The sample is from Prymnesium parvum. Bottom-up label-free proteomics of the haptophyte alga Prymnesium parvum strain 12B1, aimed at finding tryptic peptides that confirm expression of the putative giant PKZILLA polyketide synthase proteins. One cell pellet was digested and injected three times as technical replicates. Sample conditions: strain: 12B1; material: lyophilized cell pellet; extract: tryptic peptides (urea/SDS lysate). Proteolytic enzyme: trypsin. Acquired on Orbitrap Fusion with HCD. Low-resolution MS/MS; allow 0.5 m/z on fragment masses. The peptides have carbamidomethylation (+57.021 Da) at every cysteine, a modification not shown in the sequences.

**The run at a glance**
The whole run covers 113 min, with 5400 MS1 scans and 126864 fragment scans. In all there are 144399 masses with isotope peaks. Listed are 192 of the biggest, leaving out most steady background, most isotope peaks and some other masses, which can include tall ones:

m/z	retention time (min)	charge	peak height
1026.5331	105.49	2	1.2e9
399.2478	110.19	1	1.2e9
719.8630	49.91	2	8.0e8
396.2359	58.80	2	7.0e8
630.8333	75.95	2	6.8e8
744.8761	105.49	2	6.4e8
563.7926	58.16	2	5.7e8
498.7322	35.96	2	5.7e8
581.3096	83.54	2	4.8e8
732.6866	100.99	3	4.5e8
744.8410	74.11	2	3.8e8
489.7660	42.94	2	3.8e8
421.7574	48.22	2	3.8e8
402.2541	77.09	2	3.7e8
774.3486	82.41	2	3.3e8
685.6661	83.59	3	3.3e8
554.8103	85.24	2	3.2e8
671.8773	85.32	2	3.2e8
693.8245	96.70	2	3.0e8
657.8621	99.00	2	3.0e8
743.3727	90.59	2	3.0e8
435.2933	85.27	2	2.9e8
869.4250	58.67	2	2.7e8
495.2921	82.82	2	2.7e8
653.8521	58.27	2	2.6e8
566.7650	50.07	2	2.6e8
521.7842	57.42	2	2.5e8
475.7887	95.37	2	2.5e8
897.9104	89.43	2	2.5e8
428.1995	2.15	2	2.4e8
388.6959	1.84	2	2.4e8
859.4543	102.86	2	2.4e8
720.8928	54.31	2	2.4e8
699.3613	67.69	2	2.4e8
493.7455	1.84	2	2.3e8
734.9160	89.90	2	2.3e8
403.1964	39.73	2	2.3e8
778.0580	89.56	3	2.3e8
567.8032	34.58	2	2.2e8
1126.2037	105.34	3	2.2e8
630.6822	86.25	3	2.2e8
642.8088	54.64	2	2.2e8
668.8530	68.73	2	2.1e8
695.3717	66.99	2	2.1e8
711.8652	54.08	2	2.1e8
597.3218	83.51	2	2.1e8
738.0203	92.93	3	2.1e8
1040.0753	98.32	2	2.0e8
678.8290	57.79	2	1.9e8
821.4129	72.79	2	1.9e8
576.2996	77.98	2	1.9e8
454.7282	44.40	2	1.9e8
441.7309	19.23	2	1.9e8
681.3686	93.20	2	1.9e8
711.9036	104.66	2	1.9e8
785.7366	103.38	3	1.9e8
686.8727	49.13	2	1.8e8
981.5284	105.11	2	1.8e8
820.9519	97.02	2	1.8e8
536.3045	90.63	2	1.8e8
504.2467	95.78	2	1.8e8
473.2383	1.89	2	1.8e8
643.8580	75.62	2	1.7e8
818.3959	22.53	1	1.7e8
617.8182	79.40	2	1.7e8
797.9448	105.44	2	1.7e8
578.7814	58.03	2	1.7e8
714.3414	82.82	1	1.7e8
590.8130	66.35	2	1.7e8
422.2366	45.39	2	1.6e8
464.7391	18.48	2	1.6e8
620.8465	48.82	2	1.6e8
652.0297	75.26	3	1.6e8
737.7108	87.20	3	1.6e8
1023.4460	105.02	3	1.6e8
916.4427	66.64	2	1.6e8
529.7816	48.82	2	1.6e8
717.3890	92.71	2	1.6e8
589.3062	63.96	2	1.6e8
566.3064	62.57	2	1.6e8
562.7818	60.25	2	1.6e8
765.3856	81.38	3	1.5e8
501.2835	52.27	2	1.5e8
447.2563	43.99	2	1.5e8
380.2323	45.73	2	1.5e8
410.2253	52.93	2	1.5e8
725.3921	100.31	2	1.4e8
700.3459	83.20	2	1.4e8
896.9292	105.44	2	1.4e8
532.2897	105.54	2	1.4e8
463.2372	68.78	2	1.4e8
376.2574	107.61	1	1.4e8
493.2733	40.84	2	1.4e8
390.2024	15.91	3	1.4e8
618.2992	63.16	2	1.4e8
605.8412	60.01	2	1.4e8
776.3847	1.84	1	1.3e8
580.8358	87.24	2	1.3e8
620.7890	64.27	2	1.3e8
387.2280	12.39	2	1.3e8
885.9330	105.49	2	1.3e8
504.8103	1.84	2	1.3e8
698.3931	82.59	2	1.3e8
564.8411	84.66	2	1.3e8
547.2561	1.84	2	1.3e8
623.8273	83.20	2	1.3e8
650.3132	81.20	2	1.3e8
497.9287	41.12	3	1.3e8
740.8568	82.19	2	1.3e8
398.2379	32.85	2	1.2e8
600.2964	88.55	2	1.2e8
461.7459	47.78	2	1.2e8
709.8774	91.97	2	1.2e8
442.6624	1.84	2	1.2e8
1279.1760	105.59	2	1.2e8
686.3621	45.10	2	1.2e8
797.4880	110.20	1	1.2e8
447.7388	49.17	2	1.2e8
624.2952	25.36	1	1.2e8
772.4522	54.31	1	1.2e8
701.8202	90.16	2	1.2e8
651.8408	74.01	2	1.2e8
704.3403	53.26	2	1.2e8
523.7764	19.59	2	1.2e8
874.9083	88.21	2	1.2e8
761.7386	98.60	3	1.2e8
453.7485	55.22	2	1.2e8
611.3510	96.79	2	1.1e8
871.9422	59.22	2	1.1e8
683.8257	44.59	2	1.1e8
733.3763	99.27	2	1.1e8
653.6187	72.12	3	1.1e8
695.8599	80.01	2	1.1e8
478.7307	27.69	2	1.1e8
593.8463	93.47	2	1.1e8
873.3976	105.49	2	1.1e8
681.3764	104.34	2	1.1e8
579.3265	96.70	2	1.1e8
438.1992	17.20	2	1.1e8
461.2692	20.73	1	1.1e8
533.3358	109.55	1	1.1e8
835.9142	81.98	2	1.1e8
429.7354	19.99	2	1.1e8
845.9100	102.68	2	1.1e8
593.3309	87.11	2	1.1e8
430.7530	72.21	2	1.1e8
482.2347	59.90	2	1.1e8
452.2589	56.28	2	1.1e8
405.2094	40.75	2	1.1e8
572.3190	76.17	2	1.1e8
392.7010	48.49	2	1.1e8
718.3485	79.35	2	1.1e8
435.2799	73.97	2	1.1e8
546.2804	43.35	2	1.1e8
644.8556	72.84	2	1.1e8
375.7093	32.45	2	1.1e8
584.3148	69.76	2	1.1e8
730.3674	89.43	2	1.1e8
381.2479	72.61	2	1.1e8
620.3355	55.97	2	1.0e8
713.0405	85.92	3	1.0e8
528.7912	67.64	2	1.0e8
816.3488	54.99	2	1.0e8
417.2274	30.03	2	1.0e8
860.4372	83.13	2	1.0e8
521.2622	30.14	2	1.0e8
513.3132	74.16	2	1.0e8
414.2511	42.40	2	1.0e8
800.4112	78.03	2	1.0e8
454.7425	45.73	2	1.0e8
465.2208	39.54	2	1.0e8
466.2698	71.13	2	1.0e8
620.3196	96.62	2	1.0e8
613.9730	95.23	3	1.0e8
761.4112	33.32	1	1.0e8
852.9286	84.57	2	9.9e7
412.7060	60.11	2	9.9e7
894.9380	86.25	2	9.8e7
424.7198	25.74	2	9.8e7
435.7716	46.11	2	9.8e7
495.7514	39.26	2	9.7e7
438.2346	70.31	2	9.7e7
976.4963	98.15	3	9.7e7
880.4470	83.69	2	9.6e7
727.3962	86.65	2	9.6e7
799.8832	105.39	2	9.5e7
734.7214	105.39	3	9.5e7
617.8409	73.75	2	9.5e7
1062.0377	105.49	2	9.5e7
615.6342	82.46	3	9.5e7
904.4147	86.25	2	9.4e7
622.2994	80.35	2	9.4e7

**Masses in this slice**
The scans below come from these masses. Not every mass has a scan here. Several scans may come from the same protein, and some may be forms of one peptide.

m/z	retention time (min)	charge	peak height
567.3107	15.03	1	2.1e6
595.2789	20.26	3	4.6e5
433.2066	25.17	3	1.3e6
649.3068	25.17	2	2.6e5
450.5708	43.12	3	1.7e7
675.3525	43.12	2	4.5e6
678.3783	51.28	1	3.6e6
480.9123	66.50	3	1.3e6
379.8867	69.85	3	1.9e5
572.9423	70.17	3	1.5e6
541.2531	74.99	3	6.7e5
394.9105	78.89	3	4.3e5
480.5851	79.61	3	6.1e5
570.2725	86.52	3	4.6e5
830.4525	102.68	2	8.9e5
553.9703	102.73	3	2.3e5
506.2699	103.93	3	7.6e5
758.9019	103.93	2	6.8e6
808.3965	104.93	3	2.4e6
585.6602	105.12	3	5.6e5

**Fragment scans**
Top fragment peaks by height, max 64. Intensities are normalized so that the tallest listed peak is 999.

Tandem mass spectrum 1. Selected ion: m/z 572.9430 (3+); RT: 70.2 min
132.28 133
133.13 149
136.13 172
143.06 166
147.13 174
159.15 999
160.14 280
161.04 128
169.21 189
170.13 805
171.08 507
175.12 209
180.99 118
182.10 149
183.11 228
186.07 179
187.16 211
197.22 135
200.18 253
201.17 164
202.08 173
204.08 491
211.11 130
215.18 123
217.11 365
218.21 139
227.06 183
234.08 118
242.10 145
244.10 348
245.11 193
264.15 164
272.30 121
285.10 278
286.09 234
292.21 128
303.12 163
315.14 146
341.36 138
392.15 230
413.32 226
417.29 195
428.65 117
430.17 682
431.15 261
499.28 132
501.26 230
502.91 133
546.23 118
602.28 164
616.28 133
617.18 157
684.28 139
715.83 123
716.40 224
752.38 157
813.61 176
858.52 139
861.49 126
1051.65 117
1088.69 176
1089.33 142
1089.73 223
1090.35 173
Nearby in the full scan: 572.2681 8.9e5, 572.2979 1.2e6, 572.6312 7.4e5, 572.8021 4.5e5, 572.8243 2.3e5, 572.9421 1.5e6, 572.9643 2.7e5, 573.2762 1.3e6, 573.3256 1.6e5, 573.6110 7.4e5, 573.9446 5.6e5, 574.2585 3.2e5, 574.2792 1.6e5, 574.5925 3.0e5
Fragment ions:
147.13,y1 +K
204.08,y2 +G
501.26,y5 +APE
616.28,y6 +D
186.07,y2-18
315.14,y3-18 or b5^2
430.17,y4 or b3
159.15,Imm-W
Sequence: WDQAKPFEVDAPEGK (very high, 99%)
Source protein: leucine--tRNA ligase (AB1Y20_009959, A0AB34K324)

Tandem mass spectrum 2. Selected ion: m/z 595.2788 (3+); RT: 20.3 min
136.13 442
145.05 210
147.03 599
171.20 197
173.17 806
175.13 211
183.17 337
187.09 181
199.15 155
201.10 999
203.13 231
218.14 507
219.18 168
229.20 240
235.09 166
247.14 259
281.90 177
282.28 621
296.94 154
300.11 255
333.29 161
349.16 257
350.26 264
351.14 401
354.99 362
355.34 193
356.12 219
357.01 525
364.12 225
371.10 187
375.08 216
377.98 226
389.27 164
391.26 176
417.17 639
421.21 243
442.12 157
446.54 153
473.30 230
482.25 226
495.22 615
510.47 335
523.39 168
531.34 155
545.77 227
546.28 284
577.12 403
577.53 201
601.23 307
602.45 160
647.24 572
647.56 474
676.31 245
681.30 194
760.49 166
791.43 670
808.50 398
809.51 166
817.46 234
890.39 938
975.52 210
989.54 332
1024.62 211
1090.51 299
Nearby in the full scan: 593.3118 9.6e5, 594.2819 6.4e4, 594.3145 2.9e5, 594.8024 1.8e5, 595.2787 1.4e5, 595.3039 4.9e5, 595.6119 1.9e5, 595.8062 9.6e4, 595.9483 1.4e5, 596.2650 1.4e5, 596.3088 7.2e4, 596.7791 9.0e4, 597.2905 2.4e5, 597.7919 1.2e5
Fragment ions:
175.13,y1 +R
417.17,y4 +GNA
546.28,y5 +E
647.24,y6 +T
760.49,y7 +L
817.46,y8 +G
975.52,y10 +TG
681.30,b7
1024.62,b11
229.20,y2-17
Sequence: SAEAHGQQTGGLTEGNAR (high, 90%)
Source protein: Homeobox domain-containing protein (AB1Y20_008300, A0AB34IV30)

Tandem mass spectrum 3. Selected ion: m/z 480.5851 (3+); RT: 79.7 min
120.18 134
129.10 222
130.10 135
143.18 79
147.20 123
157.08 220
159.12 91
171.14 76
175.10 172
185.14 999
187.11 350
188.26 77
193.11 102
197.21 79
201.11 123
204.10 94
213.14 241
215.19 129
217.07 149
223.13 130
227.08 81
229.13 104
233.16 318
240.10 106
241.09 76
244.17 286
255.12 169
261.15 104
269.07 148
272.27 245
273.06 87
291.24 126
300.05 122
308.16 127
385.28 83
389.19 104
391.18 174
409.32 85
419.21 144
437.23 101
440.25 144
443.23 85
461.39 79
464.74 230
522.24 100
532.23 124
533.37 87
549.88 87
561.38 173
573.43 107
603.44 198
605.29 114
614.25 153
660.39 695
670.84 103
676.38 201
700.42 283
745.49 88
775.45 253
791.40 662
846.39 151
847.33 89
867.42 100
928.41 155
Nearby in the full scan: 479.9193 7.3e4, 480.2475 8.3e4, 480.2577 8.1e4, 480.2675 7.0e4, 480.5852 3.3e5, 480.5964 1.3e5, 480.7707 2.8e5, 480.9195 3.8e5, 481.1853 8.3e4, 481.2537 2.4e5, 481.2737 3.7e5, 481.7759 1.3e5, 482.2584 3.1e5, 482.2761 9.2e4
Fragment ions:
175.10,y1 +R
272.27,y2 +P
385.28,y3 +L
193.11,y3^2
573.43,y5 +GM
660.39,y6 +S
791.40,y7 +M
928.41,y8 +H
464.74,y8^2
549.88,y10^2 +GL
614.25,y11^2 +E
670.84,y12^2 +I
213.14,b2 +VI
391.18,b7^2
867.42,b8 +S
157.08,y1-18
255.12,y2-17
185.14,a2
Sequence: VIEGLHMSGMLPR (very high, 99%)
Source protein: NAD-dependent epimerase/dehydratase domain-containing protein (AB1Y20_001196, A0AB34K807)

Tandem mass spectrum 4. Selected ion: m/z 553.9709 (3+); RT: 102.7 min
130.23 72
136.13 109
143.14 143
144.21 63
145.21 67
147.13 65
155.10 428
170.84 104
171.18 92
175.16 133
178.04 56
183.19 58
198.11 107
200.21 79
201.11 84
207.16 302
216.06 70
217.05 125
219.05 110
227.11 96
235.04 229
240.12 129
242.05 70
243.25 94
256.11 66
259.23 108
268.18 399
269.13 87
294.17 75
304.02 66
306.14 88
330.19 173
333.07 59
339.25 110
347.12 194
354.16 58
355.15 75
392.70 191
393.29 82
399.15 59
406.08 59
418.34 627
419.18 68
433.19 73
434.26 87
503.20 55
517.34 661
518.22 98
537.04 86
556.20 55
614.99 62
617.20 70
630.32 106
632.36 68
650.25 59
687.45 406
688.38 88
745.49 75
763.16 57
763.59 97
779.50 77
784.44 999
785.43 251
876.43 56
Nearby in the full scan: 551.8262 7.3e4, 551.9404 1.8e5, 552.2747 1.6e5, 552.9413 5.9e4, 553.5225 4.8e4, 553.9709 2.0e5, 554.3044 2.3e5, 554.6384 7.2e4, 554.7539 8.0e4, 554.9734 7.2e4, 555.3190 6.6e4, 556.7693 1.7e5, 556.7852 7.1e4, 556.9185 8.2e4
Fragment ions:
175.16,y1 +R
347.12,y3 +AT
418.34,y4 +A
517.34,y5 +V
630.32,y6 +I
687.45,y7 +G
784.44,y8 +P
392.70,y8^2
235.04,b2 +SF
306.14,b3 +A
434.26,b4 +Q
650.25,b6 +SE
763.59,b7 +L
876.43,b8 +L
330.19,y3-17
217.05,b2-18
503.20,b5-18
632.36,b6-18
207.16,a2
259.23,y5^2 or y2-17
419.18,y4 iso1
518.22,y5 iso1
688.38,y7 iso1
785.43,y8 iso1
Sequence: SFAQSELLPGIVAATR (very high, 99%)
Source protein: glutaryl-CoA dehydrogenase (ETF) (AB1Y20_018580, A0AB34JSN5)

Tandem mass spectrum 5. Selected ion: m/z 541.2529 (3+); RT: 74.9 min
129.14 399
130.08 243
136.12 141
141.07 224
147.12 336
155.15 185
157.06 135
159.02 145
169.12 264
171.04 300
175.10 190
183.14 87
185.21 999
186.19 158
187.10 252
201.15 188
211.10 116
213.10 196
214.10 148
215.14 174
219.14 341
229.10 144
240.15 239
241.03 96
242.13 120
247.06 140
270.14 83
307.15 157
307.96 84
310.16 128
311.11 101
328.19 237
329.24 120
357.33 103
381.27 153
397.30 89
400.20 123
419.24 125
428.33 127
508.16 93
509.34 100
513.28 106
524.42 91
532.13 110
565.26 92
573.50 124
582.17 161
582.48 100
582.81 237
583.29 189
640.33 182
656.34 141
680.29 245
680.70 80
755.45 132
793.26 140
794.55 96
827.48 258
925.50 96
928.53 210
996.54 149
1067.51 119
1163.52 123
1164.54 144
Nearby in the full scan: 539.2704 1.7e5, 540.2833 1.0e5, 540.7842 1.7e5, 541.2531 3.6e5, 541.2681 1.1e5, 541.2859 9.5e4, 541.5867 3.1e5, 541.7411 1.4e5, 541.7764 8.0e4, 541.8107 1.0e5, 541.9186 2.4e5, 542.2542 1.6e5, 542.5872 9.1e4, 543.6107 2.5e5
Fragment ions:
147.12,y1 +K
307.15,y2 +C
656.34,y5 +TTF
793.26,y6 +H
397.30,y6^2
1163.52,y10
582.17,y10^2
213.10,b2 +IV
328.19,b3 +D
1067.51,b10
129.14,y1-18
310.16,b3-18
185.21,a2
Sequence: IVDMPAAMHTTFCK (very high, 99%)
Source protein: NAD-dependent epimerase/dehydratase domain-containing protein (AB1Y20_001196, A0AB34K807)

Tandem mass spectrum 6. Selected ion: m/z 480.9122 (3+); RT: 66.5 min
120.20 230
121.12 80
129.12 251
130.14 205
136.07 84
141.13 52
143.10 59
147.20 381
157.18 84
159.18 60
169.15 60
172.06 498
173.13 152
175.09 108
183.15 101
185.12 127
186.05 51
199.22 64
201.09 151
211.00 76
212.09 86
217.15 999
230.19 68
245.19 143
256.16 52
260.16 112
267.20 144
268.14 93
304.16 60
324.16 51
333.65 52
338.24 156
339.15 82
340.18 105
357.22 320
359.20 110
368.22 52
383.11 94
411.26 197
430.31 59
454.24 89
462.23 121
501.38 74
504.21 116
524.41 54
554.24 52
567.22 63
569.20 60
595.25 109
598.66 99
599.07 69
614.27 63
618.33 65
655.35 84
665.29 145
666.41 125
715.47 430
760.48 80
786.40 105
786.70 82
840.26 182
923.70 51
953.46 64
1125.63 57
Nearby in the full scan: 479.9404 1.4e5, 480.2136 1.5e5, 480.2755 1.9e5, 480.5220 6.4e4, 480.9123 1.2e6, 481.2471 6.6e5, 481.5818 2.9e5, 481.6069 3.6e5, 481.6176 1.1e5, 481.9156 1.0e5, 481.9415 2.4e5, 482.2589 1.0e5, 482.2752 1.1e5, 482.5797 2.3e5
Fragment ions:
147.20,y1 +K
260.16,y2 +L
357.22,y3 +P
504.21,y4 +F
618.33,y5 +N
715.47,y6 +P
786.40,y7 +A
462.23,y8^2 +H
1125.63,y10 +SD
598.66,y11^2 +A
245.19,b2 +ML
129.12,y1-18
340.18,y3-17
217.15,a2
655.35,b6 or y12^2
120.20,Imm-F
Sequence: MLASDHAPNFPLK (very high, 99%)
Source protein: 3-hydroxyisobutyrate dehydrogenase (AB1Y20_001910, A0AB34J7C1)

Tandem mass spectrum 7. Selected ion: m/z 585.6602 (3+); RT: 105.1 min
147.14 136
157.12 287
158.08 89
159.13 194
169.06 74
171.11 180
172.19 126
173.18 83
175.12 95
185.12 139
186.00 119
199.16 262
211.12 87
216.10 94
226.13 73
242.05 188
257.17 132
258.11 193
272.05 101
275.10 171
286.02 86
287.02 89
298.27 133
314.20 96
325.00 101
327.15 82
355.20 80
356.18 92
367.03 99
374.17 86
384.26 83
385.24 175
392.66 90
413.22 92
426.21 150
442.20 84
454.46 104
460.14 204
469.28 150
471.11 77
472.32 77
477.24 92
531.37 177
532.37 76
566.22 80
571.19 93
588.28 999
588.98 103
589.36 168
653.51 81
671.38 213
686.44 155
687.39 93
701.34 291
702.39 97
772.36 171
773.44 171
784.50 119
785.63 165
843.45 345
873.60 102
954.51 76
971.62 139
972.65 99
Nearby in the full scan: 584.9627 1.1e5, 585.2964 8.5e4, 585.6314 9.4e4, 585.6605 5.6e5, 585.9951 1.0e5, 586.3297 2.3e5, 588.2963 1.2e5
Fragment ions:
147.14,y1 +K
275.10,y2 +Q
460.14,y4 +GQ
531.37,y5 +A
588.28,y6 +G
701.34,y7 +L
772.36,y8 +A
843.45,y9 +A
971.62,y10 +Q
159.13,b2 +AS
287.02,b3 +Q
374.17,b4 +S
671.38,b7 +LAL
784.50,b8 +L
258.11,y2-17
385.24,y3-18
442.20,y4-18
954.51,y10-17
356.18,b4-18
469.28,b5-18
532.37,y5 iso1
702.39,y7 iso1
972.65,y10 iso1
Sequence: ASQSLALLQAALGAGQQK (very high, 99%)
Source protein: ubiquitinyl hydrolase 1 (AB1Y20_014561, A0AB34IED0)

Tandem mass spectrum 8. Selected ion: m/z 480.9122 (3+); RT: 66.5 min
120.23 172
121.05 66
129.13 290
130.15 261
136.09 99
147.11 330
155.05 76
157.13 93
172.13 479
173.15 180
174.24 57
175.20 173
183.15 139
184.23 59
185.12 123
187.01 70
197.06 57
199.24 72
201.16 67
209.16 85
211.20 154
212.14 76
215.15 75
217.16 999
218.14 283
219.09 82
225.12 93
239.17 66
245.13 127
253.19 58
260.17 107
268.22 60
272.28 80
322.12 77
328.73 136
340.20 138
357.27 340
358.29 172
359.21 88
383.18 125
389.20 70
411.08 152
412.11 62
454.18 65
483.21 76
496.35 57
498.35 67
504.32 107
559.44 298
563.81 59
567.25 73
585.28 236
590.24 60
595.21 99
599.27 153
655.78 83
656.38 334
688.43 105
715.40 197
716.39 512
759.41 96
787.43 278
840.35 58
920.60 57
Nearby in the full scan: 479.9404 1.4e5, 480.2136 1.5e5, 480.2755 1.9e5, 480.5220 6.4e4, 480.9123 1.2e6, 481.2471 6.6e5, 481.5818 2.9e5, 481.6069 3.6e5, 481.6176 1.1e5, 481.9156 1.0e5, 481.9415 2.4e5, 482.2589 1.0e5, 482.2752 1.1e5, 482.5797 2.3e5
The same precursor as scan 6 and at about the same time. Shared peaks include scan 6's b2, y1, y2, y3, y4 and y6.
Fragment ions:
147.11,y1 +K
260.17,y2 +L
357.27,y3 +P
504.32,y4 +F
715.40,y6 +PN
599.27,y11^2
655.78,y12^2 +L
245.13,b2 +ML
129.13,y1-18
340.20,y3-17
217.16,a2
120.23,Imm-F
Sequence: MLASDHAPNFPLK (very high, 99%)
Source protein: 3-hydroxyisobutyrate dehydrogenase (AB1Y20_001910, A0AB34J7C1)

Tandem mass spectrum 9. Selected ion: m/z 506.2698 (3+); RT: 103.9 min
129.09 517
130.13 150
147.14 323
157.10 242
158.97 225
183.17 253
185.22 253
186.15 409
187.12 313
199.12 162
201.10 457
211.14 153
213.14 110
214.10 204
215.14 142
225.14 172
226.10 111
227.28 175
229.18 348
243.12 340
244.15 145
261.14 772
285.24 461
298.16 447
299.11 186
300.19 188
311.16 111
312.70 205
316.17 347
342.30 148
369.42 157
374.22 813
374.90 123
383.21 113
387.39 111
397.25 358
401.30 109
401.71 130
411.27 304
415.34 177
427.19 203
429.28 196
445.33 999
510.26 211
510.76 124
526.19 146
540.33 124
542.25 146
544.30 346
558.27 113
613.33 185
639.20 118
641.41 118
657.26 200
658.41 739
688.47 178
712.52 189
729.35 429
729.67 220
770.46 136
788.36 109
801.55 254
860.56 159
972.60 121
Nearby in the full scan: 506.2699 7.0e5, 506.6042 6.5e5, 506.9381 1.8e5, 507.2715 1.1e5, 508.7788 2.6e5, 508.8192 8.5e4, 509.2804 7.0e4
Fragment ions:
147.14,y1 +K
261.14,y2 +N
374.22,y3 +L
445.33,y4 +A
544.30,y5 +V
658.41,y6 +N
729.35,y7 +A
860.56,y8 +M
229.18,b2 +VE
316.17,b3 +S
415.34,b4 +V
788.36,b7 +LEM
129.09,y1-18
243.12,y2-18
641.41,y6-17
211.14,b2-18
298.16,b3-18
397.25,b4-18
201.10,a2
Sequence: VESVLEMANVALNK (very high, 99%)
Source protein: Serine hydroxymethyltransferase (AB1Y20_017475, A0AB34JP43)

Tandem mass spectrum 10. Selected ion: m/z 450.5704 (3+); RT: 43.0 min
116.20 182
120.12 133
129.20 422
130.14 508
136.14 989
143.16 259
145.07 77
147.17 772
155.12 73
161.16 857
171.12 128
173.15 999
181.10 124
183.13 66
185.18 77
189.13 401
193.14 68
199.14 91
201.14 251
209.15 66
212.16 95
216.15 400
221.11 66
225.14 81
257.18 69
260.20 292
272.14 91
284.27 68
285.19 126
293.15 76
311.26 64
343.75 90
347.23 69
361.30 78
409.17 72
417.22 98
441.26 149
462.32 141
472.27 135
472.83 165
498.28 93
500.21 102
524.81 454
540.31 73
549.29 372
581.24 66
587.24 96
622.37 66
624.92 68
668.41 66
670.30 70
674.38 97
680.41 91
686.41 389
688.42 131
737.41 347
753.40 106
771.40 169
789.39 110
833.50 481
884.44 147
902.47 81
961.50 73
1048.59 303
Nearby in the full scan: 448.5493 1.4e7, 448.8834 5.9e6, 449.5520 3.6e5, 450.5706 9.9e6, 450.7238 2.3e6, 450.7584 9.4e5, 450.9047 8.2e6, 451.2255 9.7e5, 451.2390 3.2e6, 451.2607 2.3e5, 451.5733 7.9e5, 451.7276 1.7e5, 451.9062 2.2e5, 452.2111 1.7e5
Fragment ions:
147.17,y1 +K
260.20,y2 +I
361.30,y3 +T
181.10,y3^2
462.32,y4 +T
549.29,y5 +S
686.41,y6 +H
343.75,y6^2
833.50,y7 +F
961.50,y8 +Q
1048.59,y9 +S
524.81,y9^2
581.24,y10^2 +I
624.92,y11^2 +S
189.13,b2 +TS
129.20,y1-18
130.14,y1-17
668.41,y6-18
472.27,y8-18^2
171.12,b2-18
284.27,b3-18
500.21,b5-17
161.16,a2
417.22,y7^2 or y11^3
120.12,Imm-F
Sequence: TSISQFHSTTIK (very high, 99%)
Source protein: 60S ribosomal protein L18a (AB1Y20_003083, A0AB34JCL2)

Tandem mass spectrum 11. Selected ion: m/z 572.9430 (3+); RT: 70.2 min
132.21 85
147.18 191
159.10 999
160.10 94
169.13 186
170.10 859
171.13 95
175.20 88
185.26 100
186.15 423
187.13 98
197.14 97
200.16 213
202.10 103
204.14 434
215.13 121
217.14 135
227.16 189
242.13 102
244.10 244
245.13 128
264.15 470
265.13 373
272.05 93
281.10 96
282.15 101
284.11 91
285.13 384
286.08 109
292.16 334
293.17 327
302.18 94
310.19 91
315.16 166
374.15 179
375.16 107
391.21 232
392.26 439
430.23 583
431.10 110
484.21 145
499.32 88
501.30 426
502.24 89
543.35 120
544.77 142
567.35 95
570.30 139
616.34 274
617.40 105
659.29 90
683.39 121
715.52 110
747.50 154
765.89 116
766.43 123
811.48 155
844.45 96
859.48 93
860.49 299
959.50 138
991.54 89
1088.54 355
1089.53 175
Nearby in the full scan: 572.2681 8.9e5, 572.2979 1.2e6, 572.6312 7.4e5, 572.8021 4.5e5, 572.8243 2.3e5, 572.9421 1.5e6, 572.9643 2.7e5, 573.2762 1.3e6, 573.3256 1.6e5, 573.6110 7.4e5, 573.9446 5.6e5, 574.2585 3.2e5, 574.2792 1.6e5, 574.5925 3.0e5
Same precursor as scan 1 and at about the same time. Recurring here: scan 1's y1, y2, y5 and y6.
Fragment ions:
147.18,y1 +K
204.14,y2 +G
501.30,y5 +APE
616.34,y6 +D
715.52,y7 +V
844.45,y8 +E
991.54,y9 +F
1088.54,y10 +P
544.77,y10^2
765.89,y14^2
302.18,b2 +WD
186.15,y2-18
284.11,b2-18
315.16,y3-18 or b5^2
430.23,y4 or b3
484.21,b4-17 or y5-17
159.10,Imm-W
502.24,y5 iso1
617.40,y6 iso1
1089.53,y10 iso1
Sequence: WDQAKPFEVDAPEGK (very high, 99%)
Source protein: leucine--tRNA ligase (AB1Y20_009959, A0AB34K324)

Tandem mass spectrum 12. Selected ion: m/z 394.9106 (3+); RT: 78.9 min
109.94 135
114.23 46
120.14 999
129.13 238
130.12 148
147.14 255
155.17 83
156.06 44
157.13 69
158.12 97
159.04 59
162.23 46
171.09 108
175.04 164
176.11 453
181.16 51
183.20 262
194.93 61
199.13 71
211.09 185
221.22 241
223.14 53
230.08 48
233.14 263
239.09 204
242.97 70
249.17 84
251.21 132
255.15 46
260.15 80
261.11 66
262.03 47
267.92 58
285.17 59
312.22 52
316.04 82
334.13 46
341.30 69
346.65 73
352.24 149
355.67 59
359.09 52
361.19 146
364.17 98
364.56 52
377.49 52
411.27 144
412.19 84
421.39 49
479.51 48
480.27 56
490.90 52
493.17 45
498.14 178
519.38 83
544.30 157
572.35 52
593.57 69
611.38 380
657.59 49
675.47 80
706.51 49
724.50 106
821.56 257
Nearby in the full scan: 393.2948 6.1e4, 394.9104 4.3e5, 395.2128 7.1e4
Fragment ions:
147.14,y1 +K
260.15,y2 +L
361.19,y3 +T
181.16,y3^2
611.38,y5 +LH
724.50,y6 +L
821.56,y7 +P
411.27,y7^2
572.35,b5
129.13,y1-18
480.27,y4-18
706.51,y6-18
233.14,a2
109.94,Imm-H
120.14,Imm-F
Sequence: IFTPLLHTLK (very high, 99%)
Source protein: Glucose-6-phosphate 1-dehydrogenase (AB1Y20_011678, A0AB34IJT8)

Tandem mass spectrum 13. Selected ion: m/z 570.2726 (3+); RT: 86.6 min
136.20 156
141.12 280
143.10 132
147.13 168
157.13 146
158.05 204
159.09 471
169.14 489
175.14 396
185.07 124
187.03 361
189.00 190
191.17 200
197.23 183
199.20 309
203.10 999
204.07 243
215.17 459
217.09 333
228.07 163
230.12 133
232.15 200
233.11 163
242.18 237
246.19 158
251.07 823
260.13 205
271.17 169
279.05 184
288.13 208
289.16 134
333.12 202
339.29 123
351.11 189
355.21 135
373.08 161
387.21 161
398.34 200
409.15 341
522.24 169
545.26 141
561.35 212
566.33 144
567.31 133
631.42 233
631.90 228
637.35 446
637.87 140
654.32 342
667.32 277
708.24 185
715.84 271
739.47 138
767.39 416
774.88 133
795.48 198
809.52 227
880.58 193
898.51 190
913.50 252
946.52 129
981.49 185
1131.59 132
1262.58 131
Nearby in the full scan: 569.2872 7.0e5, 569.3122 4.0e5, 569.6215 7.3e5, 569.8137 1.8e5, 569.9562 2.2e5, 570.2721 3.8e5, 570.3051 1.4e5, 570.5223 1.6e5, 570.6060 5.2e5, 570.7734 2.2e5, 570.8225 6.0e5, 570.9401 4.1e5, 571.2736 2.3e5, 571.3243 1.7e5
Fragment ions:
175.14,y1 +R
246.19,y2 +A
637.35,y5 +LFM
708.24,y6 +A
809.52,y7 +T
946.52,y8 +H
1131.59,y11 +GGA
566.33,y11^2
1262.58,y12 +M
631.90,y12^2
715.84,y14^2 +PA
279.05,b2 +FM
157.13,y1-18
158.05,y1-17
228.07,y2-18
251.07,a2
Sequence: FMPAMGGAHTALFMAR (very high, 99%)
Source protein: C2 domain-containing protein (AB1Y20_005432, A0AB34J675)

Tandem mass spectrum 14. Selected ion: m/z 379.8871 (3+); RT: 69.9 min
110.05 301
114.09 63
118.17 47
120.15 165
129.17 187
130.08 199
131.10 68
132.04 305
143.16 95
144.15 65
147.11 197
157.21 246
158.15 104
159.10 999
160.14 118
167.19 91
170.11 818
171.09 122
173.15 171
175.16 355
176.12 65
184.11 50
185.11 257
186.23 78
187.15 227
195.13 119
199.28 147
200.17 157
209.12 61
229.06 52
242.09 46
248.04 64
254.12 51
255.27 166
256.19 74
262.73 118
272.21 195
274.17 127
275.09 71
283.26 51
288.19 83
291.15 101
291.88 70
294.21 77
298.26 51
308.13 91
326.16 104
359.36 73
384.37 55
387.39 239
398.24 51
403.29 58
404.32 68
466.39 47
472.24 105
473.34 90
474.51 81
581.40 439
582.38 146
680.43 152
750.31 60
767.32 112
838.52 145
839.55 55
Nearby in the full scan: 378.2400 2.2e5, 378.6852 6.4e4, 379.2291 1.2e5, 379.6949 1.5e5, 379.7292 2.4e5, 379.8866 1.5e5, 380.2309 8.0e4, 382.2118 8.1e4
Fragment ions:
175.16,y1 +R
274.17,y2 +V
387.39,y3 +L
262.73,y4^2 +H
581.40,y5 +G
291.15,y5^2
680.43,y6 +V
384.37,y7^2 +S
838.52,y8 +A
157.21,y1-18
272.21,a2
110.05,Imm-H
159.10,Imm-W
582.38,y5 iso1
839.55,y8 iso1
Sequence: WLASVGHLVR (very high, 99%)
Source protein: ubiquitinyl hydrolase 1 (AB1Y20_014561, A0AB34IED0)

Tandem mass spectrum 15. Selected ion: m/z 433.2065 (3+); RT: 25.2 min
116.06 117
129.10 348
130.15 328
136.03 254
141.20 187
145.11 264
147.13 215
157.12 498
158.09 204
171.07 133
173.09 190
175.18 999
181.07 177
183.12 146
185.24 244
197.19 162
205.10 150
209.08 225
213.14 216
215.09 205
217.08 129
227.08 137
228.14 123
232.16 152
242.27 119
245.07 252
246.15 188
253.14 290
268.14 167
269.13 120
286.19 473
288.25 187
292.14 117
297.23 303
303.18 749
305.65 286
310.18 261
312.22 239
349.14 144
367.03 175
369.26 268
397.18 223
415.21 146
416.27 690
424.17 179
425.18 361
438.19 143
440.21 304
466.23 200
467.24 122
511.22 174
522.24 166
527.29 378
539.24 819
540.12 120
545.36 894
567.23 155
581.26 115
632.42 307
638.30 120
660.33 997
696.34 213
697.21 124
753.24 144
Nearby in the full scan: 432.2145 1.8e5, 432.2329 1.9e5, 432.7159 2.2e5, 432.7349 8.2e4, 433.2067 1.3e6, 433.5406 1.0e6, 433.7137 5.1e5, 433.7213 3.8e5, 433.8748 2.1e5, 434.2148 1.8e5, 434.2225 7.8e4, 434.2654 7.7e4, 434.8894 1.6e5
Fragment ions:
175.18,y1 +R
303.18,y2 +Q
416.27,y3 +L
545.36,y4 +E
660.33,y5 +D
173.09,b2 +TA
310.18,b3 +H
425.18,b4 +D
213.14,b4^2
539.24,b5 +N
638.30,b6 +V
753.24,b7 +D
157.12,y1-18
286.19,y2-17
292.14,b3-18
145.11,a2
397.18,a4
540.12,b5 iso1
Sequence: TAHDNVDELQR (very high, 99%)
Source protein: C2 domain-containing protein (AB1Y20_005432, A0AB34J675)

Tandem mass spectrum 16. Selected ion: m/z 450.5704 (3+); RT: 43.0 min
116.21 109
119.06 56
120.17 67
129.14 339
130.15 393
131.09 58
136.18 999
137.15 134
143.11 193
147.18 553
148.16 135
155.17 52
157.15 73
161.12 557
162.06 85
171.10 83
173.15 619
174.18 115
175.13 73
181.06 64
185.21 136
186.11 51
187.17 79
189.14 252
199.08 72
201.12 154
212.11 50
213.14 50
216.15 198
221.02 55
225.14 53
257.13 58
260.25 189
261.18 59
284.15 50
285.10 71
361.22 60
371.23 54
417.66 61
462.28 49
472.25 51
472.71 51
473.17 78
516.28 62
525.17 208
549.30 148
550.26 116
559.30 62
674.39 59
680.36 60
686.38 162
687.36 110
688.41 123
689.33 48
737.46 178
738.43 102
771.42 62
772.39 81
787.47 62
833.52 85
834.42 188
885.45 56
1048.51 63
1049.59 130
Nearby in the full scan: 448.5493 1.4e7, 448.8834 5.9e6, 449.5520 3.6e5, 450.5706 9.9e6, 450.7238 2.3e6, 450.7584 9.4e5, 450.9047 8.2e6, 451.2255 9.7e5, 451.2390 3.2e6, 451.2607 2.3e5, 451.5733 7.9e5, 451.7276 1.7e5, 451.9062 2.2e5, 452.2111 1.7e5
Same precursor as scan 10 and at about the same time. The peaks in common include scan 10's y1, y2, y4, y5, y6, y7, y9 and y9^2.
Fragment ions:
147.18,y1 +K
260.25,y2 +I
462.28,y4 +TT
549.30,y5 +S
686.38,y6 +H
833.52,y7 +F
1048.51,y9 +SQ
525.17,y9^2
189.14,b2 +TS
129.14,y1-18
130.15,y1-17
472.25,y8-18^2
171.10,b2-18
284.15,b3-18
371.23,b4-18
161.12,a2
120.17,Imm-F
Sequence: TSISQFHSTTIK (very high, 99%)
Source protein: 60S ribosomal protein L18a (AB1Y20_003083, A0AB34JCL2)

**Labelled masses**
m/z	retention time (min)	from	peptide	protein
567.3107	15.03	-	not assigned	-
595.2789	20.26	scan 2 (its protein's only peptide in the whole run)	SAEAHGQQTGGLTEGNAR	Homeobox domain-containing protein (A0AB34IV30) (rests on one peptide)
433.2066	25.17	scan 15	TAHDNVDELQR	C2 domain-containing protein (A0AB34J675)
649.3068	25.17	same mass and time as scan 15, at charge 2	TAHDNVDELQR	C2 domain-containing protein (A0AB34J675)
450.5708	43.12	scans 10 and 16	TSISQFHSTTIK	60S ribosomal protein L18a (A0AB34JCL2)
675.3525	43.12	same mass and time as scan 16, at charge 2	TSISQFHSTTIK	60S ribosomal protein L18a (A0AB34JCL2)
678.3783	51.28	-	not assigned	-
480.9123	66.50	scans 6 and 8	MLASDHAPNFPLK	3-hydroxyisobutyrate dehydrogenase (A0AB34J7C1)
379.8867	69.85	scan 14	WLASVGHLVR	ubiquitinyl hydrolase 1 (A0AB34IED0)
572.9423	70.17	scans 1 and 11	WDQAKPFEVDAPEGK	leucine--tRNA ligase (A0AB34K324)
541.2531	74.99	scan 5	IVDMPAAMHTTFCK	NAD-dependent epimerase/dehydratase domain-containing protein (A0AB34K807)
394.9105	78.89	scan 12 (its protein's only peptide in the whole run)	IFTPLLHTLK	Glucose-6-phosphate 1-dehydrogenase (A0AB34IJT8) (rests on one peptide)
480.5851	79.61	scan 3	VIEGLHMSGMLPR	NAD-dependent epimerase/dehydratase domain-containing protein (A0AB34K807)
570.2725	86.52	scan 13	FMPAMGGAHTALFMAR	C2 domain-containing protein (A0AB34J675)
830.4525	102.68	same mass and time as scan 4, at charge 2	SFAQSELLPGIVAATR	glutaryl-CoA dehydrogenase (ETF) (A0AB34JSN5)
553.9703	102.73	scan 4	SFAQSELLPGIVAATR	glutaryl-CoA dehydrogenase (ETF) (A0AB34JSN5)
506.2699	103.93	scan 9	VESVLEMANVALNK	Serine hydroxymethyltransferase (A0AB34JP43)
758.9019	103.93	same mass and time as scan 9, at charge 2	VESVLEMANVALNK	Serine hydroxymethyltransferase (A0AB34JP43)
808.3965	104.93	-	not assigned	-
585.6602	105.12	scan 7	ASQSLALLQAALGAGQQK	ubiquitinyl hydrolase 1 (A0AB34IED0)

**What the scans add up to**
- Scans 3 and 5: 2 peptides of NAD-dependent epimerase/dehydratase domain-containing protein (AB1Y20_001196, A0AB34K807). These scans cover residues 841-853 and 1112-1125 of its 1212 residues.
- Scans 7 and 14: 2 peptides of ubiquitinyl hydrolase 1 (AB1Y20_014561, A0AB34IED0). These scans cover residues 1813-1822 and 2925-2942 of its 3357 residues.
- Scans 13 and 15: 2 peptides of C2 domain-containing protein (AB1Y20_005432, A0AB34J675). These scans cover residues 279-294 and 518-528 of its 588 residues.